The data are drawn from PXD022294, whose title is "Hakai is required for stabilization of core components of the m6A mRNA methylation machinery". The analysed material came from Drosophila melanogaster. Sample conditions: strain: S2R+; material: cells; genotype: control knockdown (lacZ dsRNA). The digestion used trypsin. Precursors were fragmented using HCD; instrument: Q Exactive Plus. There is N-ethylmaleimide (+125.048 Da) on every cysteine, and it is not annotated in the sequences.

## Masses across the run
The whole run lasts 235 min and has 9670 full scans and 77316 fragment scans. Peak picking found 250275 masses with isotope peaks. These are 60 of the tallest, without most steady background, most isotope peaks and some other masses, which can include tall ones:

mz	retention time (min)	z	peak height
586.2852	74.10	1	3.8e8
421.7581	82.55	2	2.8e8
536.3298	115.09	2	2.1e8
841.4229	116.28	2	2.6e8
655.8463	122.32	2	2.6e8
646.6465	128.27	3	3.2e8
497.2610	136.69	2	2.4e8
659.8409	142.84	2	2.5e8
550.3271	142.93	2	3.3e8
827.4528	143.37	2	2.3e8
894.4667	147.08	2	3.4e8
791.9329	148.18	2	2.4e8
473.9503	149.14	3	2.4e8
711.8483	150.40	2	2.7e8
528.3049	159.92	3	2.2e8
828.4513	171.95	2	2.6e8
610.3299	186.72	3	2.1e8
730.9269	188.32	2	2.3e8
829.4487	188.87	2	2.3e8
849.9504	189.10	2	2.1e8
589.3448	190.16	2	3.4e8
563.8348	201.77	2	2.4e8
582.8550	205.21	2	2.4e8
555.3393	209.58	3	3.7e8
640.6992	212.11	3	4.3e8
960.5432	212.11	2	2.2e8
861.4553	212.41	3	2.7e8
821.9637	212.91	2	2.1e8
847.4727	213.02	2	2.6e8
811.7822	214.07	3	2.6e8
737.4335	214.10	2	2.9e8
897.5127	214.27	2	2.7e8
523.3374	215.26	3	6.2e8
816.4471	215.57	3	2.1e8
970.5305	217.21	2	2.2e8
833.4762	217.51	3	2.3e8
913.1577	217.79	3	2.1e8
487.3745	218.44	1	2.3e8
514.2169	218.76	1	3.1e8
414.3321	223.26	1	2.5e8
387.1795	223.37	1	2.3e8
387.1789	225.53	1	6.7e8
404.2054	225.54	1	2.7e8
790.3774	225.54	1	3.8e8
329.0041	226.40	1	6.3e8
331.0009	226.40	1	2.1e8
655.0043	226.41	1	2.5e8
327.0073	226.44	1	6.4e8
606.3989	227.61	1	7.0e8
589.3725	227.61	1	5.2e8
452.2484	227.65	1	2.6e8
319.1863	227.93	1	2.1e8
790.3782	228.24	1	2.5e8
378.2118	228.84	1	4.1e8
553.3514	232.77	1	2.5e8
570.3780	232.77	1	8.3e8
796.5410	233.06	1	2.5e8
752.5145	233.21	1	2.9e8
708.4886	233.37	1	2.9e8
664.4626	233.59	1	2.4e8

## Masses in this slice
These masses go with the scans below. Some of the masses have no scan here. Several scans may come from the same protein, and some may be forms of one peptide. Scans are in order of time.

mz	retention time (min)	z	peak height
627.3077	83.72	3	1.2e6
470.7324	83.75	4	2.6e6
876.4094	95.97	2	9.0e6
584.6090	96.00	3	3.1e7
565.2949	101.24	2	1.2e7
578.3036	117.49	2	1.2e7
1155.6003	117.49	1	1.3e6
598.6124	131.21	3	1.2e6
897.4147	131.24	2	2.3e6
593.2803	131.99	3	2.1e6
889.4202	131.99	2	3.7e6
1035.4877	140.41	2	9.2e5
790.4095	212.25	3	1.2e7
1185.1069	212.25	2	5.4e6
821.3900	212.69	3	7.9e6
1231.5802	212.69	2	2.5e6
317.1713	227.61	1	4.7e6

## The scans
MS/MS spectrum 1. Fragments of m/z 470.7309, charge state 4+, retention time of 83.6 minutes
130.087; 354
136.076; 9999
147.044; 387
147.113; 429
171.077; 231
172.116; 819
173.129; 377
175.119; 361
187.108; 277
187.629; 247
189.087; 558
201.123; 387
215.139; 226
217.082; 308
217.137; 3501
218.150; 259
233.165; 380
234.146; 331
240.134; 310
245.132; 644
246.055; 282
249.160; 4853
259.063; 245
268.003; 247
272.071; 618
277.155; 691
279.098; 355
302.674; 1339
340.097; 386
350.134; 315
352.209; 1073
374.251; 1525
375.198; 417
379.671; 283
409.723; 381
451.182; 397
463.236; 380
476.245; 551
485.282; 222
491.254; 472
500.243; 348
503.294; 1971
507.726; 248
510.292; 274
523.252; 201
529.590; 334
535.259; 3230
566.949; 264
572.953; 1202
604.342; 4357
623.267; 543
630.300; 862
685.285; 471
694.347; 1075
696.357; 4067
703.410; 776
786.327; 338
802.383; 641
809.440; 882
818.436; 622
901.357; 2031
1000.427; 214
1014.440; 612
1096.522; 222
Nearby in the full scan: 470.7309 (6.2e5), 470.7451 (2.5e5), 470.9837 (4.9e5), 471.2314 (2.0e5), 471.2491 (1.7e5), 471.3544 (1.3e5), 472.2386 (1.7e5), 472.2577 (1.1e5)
Annotated peaks: 147.113 = y1 +K, 374.251 = y3 +AR, 187.629 = y3²⁺, 503.294 = y4 +E, 604.342 = y5 +T, 302.674 = y5²⁺, 703.410 = y6 +V, 352.209 = y6²⁺, 818.436 = y7 +D, 409.723 = y7²⁺, 491.254 = y8²⁺ +Y, 1096.522 = y9 +D, 630.300 = y10²⁺ +Y, 694.347 = y11²⁺ +K, 463.236 = y11³⁺, 802.383 = y13²⁺ +SE, 535.259 = y13³⁺, 572.953 = y14³⁺ +L, 277.155 = b2 +YL, 130.087 = y1-NH3, 485.282 = y4-H2O, 249.160 = a2, 173.129 = internal LS-CO, 189.087 = internal SE-CO, 201.123 = internal LS, 217.082 = internal SE, 279.098 = internal YD, 136.076 = immonium Y
Best candidate: YLSEKYDYDVTEARK 99%
Source protein: Eukaryotic translation elongation factor 2 (eEF2, P13060)

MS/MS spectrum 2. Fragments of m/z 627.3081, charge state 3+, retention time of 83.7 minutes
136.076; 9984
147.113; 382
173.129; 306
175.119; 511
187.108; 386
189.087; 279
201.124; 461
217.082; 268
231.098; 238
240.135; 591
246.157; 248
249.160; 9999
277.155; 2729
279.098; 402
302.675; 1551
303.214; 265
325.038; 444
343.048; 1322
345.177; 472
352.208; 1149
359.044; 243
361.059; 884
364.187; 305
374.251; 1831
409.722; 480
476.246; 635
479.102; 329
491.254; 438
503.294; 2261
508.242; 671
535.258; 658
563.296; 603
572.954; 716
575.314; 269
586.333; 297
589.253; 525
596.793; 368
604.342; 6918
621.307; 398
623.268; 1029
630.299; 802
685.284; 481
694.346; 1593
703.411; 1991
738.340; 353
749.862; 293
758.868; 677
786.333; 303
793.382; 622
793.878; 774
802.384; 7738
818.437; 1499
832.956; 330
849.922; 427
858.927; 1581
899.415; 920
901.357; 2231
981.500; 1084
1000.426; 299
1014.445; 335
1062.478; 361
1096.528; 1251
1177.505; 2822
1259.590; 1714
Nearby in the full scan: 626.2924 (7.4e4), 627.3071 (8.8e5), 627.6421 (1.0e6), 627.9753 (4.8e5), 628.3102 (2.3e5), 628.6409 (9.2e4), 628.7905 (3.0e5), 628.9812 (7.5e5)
The same neutral mass as scan 1, at another charge and at about the same time. The peaks in common include that scan's y7²⁺, y8²⁺, y9, y10²⁺, y11²⁺, y13²⁺, y13³⁺ and y14³⁺.
Annotated peaks: 147.113 = y1 +K, 303.214 = y2 +R, 374.251 = y3 +A, 503.294 = y4 +E, 604.342 = y5 +T, 302.675 = y5²⁺, 703.411 = y6 +V, 352.208 = y6²⁺, 818.437 = y7 +D, 409.722 = y7²⁺, 981.500 = y8 +Y, 491.254 = y8²⁺, 1096.528 = y9 +D, 1259.590 = y10 +Y, 630.299 = y10²⁺, 694.346 = y11²⁺ +K, 758.868 = y12²⁺ +E, 802.384 = y13²⁺ +S, 535.258 = y13³⁺, 858.927 = y14²⁺ +L, 572.954 = y14³⁺, 277.155 = b2 +YL, 364.187 = b3 +S, 899.415 = b7, 1062.478 = b8 +Y, 1177.505 = b9 +D, 589.253 = b9²⁺, 586.333 = y5-H2O, 749.862 = y12-H2O²⁺, 793.382 = y13-H2O²⁺, 793.878 = y13-NH3²⁺, 849.922 = y14-H2O²⁺, 249.160 = a2, 621.307 = precursor-H2O³⁺, 173.129 = internal LS-CO, 189.087 = internal SE-CO, 201.124 = internal LS, 217.082 = internal SE, 231.098 = internal TE, 279.098 = internal YD, 345.177 = internal SEK, 508.242 = internal SEKY, 136.076 = immonium Y
Best candidate: YLSEKYDYDVTEARK 99%
Source protein: Eukaryotic translation elongation factor 2 (eEF2, P13060)

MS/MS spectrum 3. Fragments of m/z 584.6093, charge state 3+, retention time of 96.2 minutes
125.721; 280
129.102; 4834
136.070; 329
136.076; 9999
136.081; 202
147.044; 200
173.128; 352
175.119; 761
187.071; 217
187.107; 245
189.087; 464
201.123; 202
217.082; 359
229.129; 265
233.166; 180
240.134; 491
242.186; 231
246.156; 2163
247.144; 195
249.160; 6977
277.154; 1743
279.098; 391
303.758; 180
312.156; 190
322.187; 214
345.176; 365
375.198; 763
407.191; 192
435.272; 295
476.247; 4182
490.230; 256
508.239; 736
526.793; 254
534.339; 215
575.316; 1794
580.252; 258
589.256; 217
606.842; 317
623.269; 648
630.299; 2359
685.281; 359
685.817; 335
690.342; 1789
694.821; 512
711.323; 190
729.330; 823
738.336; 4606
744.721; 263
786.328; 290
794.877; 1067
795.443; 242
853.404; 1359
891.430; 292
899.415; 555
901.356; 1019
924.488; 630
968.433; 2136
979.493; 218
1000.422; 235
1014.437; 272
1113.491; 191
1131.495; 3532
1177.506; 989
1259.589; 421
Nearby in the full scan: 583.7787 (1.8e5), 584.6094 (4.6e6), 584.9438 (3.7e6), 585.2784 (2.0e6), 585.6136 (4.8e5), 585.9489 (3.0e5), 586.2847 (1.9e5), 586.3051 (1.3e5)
Compared with scan 1, the neutral mass is about 128.09 Da lighter. The peaks in common include that scan's b2. Moved by the same mass: that scan's y3 to 246.156 (y2 here), y4 to 375.198 (y3 here), y5 to 476.247 (y4 here), y6 to 575.316 (y5 here), y7 to 690.342 (y6 here).
Annotated peaks: 175.119 = y1 +R, 246.156 = y2 +A, 375.198 = y3 +E, 476.247 = y4 +T, 575.316 = y5 +V, 690.342 = y6 +D, 853.404 = y7 +Y, 968.433 = y8 +D, 1131.495 = y9 +Y, 1259.589 = y10 +K, 630.299 = y10²⁺, 694.821 = y11²⁺ +E, 738.336 = y12²⁺ +S, 794.877 = y13²⁺ +L, 277.154 = b2 +YL, 899.415 = b7, 1177.506 = b9 +YD, 589.256 = b9²⁺, 229.129 = y2-NH3, 1113.491 = y9-H2O, 685.817 = y11-H2O²⁺, 729.330 = y12-H2O²⁺, 580.252 = b9-H2O²⁺, 249.160 = a2, 173.128 = internal LS-CO, 189.087 = internal SE-CO, 201.123 = internal LS, 217.082 = internal SE, 279.098 = internal YD, 345.176 = internal SEK, 407.191 = internal KYD, 508.239 = internal SEKY, 136.076 = immonium Y
Best candidate: YLSEKYDYDVTEAR 99%
Source protein: Eukaryotic translation elongation factor 2 (eEF2, P13060)

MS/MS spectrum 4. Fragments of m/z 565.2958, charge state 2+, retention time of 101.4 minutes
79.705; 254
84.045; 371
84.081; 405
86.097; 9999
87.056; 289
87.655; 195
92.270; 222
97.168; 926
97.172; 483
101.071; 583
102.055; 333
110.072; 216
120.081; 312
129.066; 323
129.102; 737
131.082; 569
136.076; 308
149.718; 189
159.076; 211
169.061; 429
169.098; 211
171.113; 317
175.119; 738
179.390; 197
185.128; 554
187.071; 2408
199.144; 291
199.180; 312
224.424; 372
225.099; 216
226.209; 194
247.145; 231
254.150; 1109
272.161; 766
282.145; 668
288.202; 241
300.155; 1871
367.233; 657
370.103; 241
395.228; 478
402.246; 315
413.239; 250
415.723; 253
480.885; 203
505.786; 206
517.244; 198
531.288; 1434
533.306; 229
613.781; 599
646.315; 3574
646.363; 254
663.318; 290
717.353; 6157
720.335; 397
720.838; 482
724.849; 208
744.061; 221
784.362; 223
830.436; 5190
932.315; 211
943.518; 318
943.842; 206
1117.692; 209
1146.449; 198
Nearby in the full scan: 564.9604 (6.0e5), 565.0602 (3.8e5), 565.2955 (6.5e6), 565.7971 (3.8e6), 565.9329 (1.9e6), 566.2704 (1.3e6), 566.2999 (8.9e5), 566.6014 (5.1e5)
Annotated peaks: 175.119 = y1 +R, 288.202 = y2 +L, 402.246 = y3 +N, 531.288 = y4 +E, 646.315 = y5 +D, 717.353 = y6 +A, 830.436 = y7 +L, 415.723 = y7²⁺, 943.518 = y8 +I, 187.071 = b2 +EG, 300.155 = b3 +I, 413.239 = b4 +L, 169.061 = b2-H2O, 282.145 = b3-H2O, 395.228 = b4-H2O, 102.055 = a1, 159.076 = a2, 272.161 = a3, 171.113 = internal GI, 185.128 = internal LA, 84.045 = immonium E-H2O, 86.097 = immonium L/I, 87.056 = immonium N
Best candidate: EGILADENLR 99%
Source protein: Eukaryotic translation elongation factor 2 (eEF2, P13060)

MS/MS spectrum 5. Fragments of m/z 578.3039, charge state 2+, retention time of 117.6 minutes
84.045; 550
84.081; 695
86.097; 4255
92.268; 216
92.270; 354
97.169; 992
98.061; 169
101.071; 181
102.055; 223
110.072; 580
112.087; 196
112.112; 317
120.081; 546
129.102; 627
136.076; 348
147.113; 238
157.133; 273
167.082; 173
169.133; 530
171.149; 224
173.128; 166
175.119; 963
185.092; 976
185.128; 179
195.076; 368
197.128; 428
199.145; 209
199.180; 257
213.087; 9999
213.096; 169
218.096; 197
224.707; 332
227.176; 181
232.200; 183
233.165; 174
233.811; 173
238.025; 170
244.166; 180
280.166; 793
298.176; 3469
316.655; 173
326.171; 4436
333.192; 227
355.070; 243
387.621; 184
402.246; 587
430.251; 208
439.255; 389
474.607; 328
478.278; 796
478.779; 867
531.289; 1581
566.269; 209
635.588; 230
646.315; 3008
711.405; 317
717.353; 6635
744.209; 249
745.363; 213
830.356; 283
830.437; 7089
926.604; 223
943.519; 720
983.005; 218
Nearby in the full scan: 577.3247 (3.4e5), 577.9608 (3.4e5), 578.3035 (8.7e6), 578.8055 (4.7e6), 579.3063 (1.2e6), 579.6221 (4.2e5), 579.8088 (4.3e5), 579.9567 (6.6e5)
Compared with scan 4, this peptide measures about 26.02 Da heavier. The peaks in common include scan 4's y1, y3, y4, y5, y6, y7 and y8. Shifted by that mass: scan 4's b2 to 213.087, b3 to 326.171, b4 to 439.255.
Annotated peaks: 175.119 = y1 +R, 402.246 = y3 +NL, 531.289 = y4 +E, 646.315 = y5 +D, 717.353 = y6 +A, 830.437 = y7 +L, 943.519 = y8 +I, 213.087 = b2 +(+26)-EG, 326.171 = b3 +I, 439.255 = b4 +L, 195.076 = b2-H2O, 185.092 = a2, 298.176 = a3, 157.133 = internal LA-CO, 185.128 = internal LA, 199.180 = internal IL-CO, 227.176 = internal IL, 84.045 = immonium E-H2O, 86.097 = immonium L/I, 102.055 = immonium E, 112.087 = immonium R-NH3
Best candidate: (+26)-EGILADENLR 90%
Source protein: Eukaryotic translation elongation factor 2 (eEF2, P13060)

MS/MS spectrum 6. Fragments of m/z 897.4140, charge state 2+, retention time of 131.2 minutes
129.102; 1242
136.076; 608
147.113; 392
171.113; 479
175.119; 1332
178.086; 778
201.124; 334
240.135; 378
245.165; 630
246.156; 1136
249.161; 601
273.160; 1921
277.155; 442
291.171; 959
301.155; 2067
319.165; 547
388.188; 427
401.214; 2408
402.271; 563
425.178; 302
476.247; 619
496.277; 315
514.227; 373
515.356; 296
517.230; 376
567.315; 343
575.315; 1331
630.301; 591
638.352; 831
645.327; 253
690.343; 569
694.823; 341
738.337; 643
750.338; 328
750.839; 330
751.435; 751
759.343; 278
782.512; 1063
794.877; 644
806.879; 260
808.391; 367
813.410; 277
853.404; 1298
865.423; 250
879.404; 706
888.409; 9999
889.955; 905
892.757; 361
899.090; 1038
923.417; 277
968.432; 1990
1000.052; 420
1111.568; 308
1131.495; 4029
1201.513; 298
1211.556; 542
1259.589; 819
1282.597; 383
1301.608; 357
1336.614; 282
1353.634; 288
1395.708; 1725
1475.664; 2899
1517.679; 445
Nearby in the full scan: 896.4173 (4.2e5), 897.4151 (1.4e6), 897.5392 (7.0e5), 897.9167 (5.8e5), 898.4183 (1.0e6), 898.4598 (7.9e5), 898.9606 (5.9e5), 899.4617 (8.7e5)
Against scan 3, this peptide measures about 42.01 Da heavier. Shared peaks include scan 3's y7, y8, y9, y10, y10²⁺, y11²⁺, y12²⁺ and y13²⁺. Shifted by that mass: scan 3's b2 to 319.165.
Annotated peaks: 175.119 = y1 +R, 246.156 = y2 +A, 476.247 = y4 +TE, 575.315 = y5 +V, 690.343 = y6 +D, 853.404 = y7 +Y, 968.432 = y8 +D, 1131.495 = y9 +Y, 1259.589 = y10 +K, 630.301 = y10²⁺, 694.823 = y11²⁺ +E, 1475.664 = y12 +S, 738.337 = y12²⁺, 794.877 = y13²⁺ +L, 319.165 = b2 +(ac)-YL, 301.155 = b2-H2O, 388.188 = b3-H2O, 517.230 = b4-H2O, 645.327 = b5-H2O, 808.391 = b6-H2O, 923.417 = b7-H2O, 1201.513 = b9-H2O, 178.086 = a1, 291.171 = a2, 888.409 = precursor-H2O²⁺, 201.124 = internal LS, 136.076 = immonium Y
Best candidate: (ac)-YLSEKYDYDVTEAR 90%
Source protein: Eukaryotic translation elongation factor 2 (eEF2, P13060)

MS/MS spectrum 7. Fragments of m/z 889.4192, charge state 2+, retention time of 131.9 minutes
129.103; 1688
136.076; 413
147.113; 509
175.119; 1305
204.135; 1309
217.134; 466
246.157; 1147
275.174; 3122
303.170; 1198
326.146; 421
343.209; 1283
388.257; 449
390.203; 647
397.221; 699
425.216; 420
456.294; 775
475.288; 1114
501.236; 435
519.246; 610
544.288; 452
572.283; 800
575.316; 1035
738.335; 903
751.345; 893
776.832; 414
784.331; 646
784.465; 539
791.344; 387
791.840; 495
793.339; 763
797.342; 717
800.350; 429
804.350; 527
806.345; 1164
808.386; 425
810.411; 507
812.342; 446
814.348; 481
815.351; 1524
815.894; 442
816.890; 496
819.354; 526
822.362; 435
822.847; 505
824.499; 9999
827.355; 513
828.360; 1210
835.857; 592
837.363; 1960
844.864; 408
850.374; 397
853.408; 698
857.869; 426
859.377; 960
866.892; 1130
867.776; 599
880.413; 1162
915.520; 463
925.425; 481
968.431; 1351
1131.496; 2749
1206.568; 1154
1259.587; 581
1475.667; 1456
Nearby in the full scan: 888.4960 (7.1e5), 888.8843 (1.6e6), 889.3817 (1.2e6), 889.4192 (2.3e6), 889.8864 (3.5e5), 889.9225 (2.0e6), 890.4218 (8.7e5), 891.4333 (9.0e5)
Against scan 3, the neutral mass is about 26.02 Da heavier. Shared peaks include scan 3's y1, y2, y5, y7, y8, y9, y10 and y12²⁺. Moved by the same mass: scan 3's b2 to 303.170, b7 to 925.425.
Annotated peaks: 175.119 = y1 +R, 246.157 = y2 +A, 575.316 = y5 +VTE, 853.408 = y7 +YD, 968.431 = y8 +D, 1131.496 = y9 +Y, 1259.587 = y10 +K, 1475.667 = y12 +SE, 738.335 = y12²⁺, 303.170 = b2 +(+26)-YL, 390.203 = b3 +S, 519.246 = b4 +E, 810.411 = b6 +KY, 925.425 = b7 +D, 501.236 = b4-H2O, 275.174 = a2, 880.413 = precursor-H2O²⁺, 136.076 = immonium Y
Best candidate: (+26)-YLSEKYDYDVTEAR 80%
Source protein: Eukaryotic translation elongation factor 2 (eEF2, P13060), if the peptide is right

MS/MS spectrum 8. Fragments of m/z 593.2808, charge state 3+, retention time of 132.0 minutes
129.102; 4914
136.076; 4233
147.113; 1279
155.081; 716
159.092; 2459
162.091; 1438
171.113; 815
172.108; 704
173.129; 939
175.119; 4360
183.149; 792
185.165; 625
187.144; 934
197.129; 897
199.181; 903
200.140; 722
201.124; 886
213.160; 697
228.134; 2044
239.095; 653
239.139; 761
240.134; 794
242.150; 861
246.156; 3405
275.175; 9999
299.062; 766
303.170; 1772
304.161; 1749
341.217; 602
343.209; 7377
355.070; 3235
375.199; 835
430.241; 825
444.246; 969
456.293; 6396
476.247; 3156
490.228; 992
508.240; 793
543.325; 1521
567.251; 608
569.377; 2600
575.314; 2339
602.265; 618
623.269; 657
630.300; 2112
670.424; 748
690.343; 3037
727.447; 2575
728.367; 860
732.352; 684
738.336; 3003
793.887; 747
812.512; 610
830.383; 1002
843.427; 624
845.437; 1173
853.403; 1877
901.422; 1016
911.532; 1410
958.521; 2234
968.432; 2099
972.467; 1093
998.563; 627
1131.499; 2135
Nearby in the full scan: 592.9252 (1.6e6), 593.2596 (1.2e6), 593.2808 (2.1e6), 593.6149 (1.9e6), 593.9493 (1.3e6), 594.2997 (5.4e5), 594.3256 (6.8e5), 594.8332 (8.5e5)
Relative to scan 3, this peptide measures about 26.01 Da heavier. Shared peaks include that scan's y4, y5, y6, y7, y8, y9, y10²⁺ and y12²⁺. Moved by the same mass, divided by the ion's charge: scan 3's b2 to 303.170, b9²⁺ to 602.265.
Annotated peaks: 175.119 = y1 +R, 246.156 = y2 +A, 375.199 = y3 +E, 476.247 = y4 +T, 575.314 = y5 +V, 690.343 = y6 +D, 853.403 = y7 +Y, 968.432 = y8 +D, 1131.499 = y9 +Y, 630.300 = y10²⁺ +K, 738.336 = y12²⁺ +SE, 303.170 = b2 +(+26)-YL, 602.265 = b9²⁺, 162.091 = a1, 275.175 = a2, 173.129 = internal LS-CO, 201.124 = internal LS, 508.240 = internal SEKY, 136.076 = immonium Y
Best candidate: (+26)-YLSEKYDYDVTEAR 85%
Source protein: Eukaryotic translation elongation factor 2 (eEF2, P13060)

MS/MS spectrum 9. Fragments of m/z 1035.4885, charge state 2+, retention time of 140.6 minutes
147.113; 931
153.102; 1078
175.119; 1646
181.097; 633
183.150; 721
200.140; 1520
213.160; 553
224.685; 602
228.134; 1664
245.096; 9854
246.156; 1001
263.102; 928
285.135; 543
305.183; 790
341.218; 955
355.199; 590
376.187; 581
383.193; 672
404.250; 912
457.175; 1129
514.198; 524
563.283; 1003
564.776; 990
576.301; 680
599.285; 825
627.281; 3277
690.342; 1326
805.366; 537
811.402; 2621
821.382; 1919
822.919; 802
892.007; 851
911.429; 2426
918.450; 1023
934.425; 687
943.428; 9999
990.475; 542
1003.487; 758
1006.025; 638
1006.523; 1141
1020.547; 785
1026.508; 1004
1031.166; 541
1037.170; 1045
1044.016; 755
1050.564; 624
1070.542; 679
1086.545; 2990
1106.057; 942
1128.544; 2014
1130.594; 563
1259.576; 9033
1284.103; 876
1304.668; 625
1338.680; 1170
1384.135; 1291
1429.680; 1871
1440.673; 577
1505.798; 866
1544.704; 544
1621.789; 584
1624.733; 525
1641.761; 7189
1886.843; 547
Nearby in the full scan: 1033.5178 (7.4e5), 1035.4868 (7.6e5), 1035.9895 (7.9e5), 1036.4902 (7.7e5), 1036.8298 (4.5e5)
Annotated peaks: 147.113 = y1 +K, 305.183 = y3 +SA, 404.250 = y4 +V, 576.301 = y6 +GD, 690.342 = y7 +N, 805.366 = y8 +D, 918.450 = y9 +I, 1259.576 = y12 +PED, 1429.680 = y14 +GL, 1544.704 = y15 +D, 1641.761 = y16 +P, 821.382 = y16²⁺, 943.428 = y18²⁺ +PM(ox), 811.402 = b8, 200.140 = y2-H2O, 1624.733 = y16-NH3, 911.429 = y18-CH4SO²⁺, 934.425 = y18-H2O²⁺, 1003.487 = precursor-CH4SO²⁺, 245.096 = internal PM(ox), 383.193 = internal PDGL, 457.175 = internal PM(ox)PD, 514.198 = internal PM(ox)PDG, 627.281 = internal PM(ox)PDGL
Best candidate: ALPM(ox)PDGLPEDIDNGDVSAK 99%
Source protein: Eukaryotic translation elongation factor 2 (eEF2, P13060)

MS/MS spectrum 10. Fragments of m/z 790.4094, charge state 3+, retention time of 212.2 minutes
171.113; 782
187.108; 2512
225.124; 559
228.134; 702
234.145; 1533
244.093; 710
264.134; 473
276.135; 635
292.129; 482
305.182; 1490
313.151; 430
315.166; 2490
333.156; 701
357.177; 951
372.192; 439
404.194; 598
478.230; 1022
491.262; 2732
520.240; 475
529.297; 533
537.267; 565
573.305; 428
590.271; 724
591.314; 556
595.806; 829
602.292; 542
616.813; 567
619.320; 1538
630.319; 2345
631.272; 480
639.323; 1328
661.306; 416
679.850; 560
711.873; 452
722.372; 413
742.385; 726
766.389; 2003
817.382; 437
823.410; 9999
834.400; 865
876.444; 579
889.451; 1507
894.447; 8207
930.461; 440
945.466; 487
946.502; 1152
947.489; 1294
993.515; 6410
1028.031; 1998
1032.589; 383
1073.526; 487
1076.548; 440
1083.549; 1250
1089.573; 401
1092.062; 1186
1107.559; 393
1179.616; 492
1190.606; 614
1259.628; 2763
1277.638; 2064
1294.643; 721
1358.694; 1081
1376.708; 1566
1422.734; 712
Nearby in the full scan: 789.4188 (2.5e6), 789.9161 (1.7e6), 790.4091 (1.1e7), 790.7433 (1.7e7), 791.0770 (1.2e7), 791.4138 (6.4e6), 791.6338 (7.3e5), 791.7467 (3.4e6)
Annotated peaks: 234.145 = y2 +SK, 305.182 = y3 +A, 491.262 = y4 +W, 619.320 = y5 +Q, 766.389 = y6 +F, 823.410 = y7 +G, 894.447 = y8 +A, 993.515 = y9 +V, 1179.616 = y11 +SV, 1294.643 = y12 +D, 1422.734 = y13 +K, 711.873 = y13²⁺, 946.502 = y17²⁺, 1028.031 = y18²⁺ +Y, 1092.062 = y19²⁺ +Q, 187.108 = b2 +SV, 315.166 = b3 +Q, 478.230 = b4 +Y, 591.314 = b5 +L, 834.400 = b7 +NE, 947.489 = b8 +I, 1190.606 = b10 +KD, 595.806 = b10²⁺, 1277.638 = b11 +S, 639.323 = b11²⁺, 1376.708 = b12 +V, 602.292 = y5-NH3, 876.444 = y8-H2O, 1083.549 = y19-NH3²⁺, 573.305 = b5-H2O, 930.461 = b8-NH3, 1259.628 = b11-H2O, 630.319 = b11-H2O²⁺, 1358.694 = b12-H2O, 679.850 = b12-H2O²⁺, 171.113 = internal VA, 228.134 = internal VQ, 244.093 = internal NE, 264.134 = internal QY-CO, 276.135 = internal FQ, 292.129 = internal QY, 333.156 = internal GFQ, 357.177 = internal LNE, 404.194 = internal AGFQ, 520.240 = internal YLNE
Best candidate: SVQYLNEIKDSVVAGFQWASK 99%
Source protein: Eukaryotic translation elongation factor 2 (eEF2, P13060)

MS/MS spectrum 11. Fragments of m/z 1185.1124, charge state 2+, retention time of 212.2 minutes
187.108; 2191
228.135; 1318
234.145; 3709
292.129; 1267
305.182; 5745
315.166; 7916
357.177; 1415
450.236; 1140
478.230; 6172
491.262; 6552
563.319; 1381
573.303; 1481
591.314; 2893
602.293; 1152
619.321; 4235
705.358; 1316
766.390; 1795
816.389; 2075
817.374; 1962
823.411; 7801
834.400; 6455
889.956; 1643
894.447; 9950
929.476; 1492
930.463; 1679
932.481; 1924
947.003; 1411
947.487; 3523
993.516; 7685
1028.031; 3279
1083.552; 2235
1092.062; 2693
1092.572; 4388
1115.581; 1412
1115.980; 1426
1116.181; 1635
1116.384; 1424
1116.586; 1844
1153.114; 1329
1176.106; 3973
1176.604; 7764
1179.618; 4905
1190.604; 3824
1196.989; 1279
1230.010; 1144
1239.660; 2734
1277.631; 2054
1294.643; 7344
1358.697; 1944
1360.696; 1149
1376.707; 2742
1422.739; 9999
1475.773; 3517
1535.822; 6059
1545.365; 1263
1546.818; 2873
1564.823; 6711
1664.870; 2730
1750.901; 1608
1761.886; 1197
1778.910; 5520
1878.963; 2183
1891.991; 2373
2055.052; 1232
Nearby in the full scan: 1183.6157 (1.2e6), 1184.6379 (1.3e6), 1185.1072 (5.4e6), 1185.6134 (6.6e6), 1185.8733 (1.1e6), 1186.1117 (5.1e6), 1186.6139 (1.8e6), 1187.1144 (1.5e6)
The same neutral mass as scan 10, at another charge and at about the same time. Recurring here: that scan's y7, y8, y9, y11, y12, y13, y18²⁺ and y19²⁺.
Annotated peaks: 234.145 = y2 +SK, 305.182 = y3 +A, 491.262 = y4 +W, 619.321 = y5 +Q, 766.390 = y6 +F, 823.411 = y7 +G, 894.447 = y8 +A, 993.516 = y9 +V, 1179.618 = y11 +SV, 1294.643 = y12 +D, 1422.739 = y13 +K, 1535.822 = y14 +I, 1664.870 = y15 +E, 1778.910 = y16 +N, 889.956 = y16²⁺, 1891.991 = y17 +L, 2055.052 = y18 +Y, 1028.031 = y18²⁺, 1092.062 = y19²⁺ +Q, 187.108 = b2 +SV, 315.166 = b3 +Q, 478.230 = b4 +Y, 591.314 = b5 +L, 705.358 = b6 +N, 834.400 = b7 +E, 947.487 = b8 +I, 1190.604 = b10 +KD, 1277.631 = b11 +S, 1376.707 = b12 +V, 1475.773 = b13 +V, 1546.818 = b14 +A, 1750.901 = b16 +GF, 1878.963 = b17 +Q, 602.293 = y5-NH3, 1761.886 = y16-NH3, 1083.552 = y19-NH3²⁺, 573.303 = b5-H2O, 816.389 = b7-H2O, 817.374 = b7-NH3, 929.476 = b8-H2O, 930.463 = b8-NH3, 1358.697 = b12-H2O, 450.236 = a4, 563.319 = a5, 1176.106 = precursor-H2O²⁺, 1176.604 = precursor-NH3²⁺, 228.135 = internal VQ, 292.129 = internal QY, 357.177 = internal LNE, 1092.572 = y19²⁺ M+1
Best candidate: SVQYLNEIKDSVVAGFQWASK 99%
Source protein: Eukaryotic translation elongation factor 2 (eEF2, P13060)

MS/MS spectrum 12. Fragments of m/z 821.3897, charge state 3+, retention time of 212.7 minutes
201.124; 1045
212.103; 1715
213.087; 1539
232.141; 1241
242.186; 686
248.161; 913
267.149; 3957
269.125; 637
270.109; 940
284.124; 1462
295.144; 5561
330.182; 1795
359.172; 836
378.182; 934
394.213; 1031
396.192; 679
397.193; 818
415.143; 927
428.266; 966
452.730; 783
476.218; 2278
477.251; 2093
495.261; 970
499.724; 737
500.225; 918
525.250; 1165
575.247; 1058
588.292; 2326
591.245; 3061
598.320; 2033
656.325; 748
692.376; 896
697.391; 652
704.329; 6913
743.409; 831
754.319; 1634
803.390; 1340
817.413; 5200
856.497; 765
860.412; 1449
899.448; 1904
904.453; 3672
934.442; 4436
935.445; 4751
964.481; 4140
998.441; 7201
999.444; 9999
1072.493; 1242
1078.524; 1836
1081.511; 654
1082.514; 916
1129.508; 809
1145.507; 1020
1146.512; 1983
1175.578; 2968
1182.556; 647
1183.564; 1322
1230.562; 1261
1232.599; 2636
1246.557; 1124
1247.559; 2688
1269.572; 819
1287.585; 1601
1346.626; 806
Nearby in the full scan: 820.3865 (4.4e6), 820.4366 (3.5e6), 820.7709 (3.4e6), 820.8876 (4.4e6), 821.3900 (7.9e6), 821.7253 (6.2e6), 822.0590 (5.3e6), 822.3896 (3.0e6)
Annotated peaks: 248.161 = y2 +TK, 476.218 = y3 +C, 591.245 = y4 +D, 704.329 = y5 +L, 817.413 = y6 +I, 964.481 = y7 +F, 1078.524 = y8 +N, 1175.578 = y9 +P, 588.292 = y9²⁺, 1232.599 = y10 +G, 242.186 = b2 +KI, 428.266 = b3 +W, 656.325 = b4 +C, 803.390 = b5 +F, 860.412 = b6 +G, 1072.493 = b8 +PD, 1129.508 = b9 +G, 1230.562 = b10 +T, 1287.585 = b11 +G, 1269.572 = b11-H2O, 269.125 = internal GPN, 270.109 = internal GPD, 359.172 = internal PNF
Best candidate: KIWCFGPDGTGPNFILDCTK 99%
Source protein: Eukaryotic translation elongation factor 2 (eEF2, P13060)

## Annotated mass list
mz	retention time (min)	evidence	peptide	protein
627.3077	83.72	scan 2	YLSEKYDYDVTEARK	eEF2
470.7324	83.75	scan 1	YLSEKYDYDVTEARK	eEF2
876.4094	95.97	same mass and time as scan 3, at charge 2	YLSEKYDYDVTEAR	eEF2
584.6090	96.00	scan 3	YLSEKYDYDVTEAR	eEF2
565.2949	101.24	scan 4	EGILADENLR	eEF2
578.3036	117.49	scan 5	(+26)-EGILADENLR	eEF2
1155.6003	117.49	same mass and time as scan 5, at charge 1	(+26)-EGILADENLR	eEF2
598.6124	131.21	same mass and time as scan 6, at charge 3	(ac)-YLSEKYDYDVTEAR	eEF2
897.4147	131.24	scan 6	(ac)-YLSEKYDYDVTEAR	eEF2
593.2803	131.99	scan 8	(+26)-YLSEKYDYDVTEAR	eEF2
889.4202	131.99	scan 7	(+26)-YLSEKYDYDVTEAR (uncertain)	eEF2, if the peptide is right
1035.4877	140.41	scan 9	ALPM(ox)PDGLPEDIDNGDVSAK	eEF2
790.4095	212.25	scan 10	SVQYLNEIKDSVVAGFQWASK	eEF2
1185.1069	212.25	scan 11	SVQYLNEIKDSVVAGFQWASK	eEF2
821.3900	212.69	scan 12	KIWCFGPDGTGPNFILDCTK	eEF2
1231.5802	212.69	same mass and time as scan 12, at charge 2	KIWCFGPDGTGPNFILDCTK	eEF2
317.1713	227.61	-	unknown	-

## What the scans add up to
- Scans 1, 2, 3, 4, 5, 6, 8, 9, 10, 11 and 12: 6 peptides of Eukaryotic translation elongation factor 2 (eEF2, P13060). These scans cover residues 592-611 and 620-684 of its 844 residues. Scan 7 may belong here too.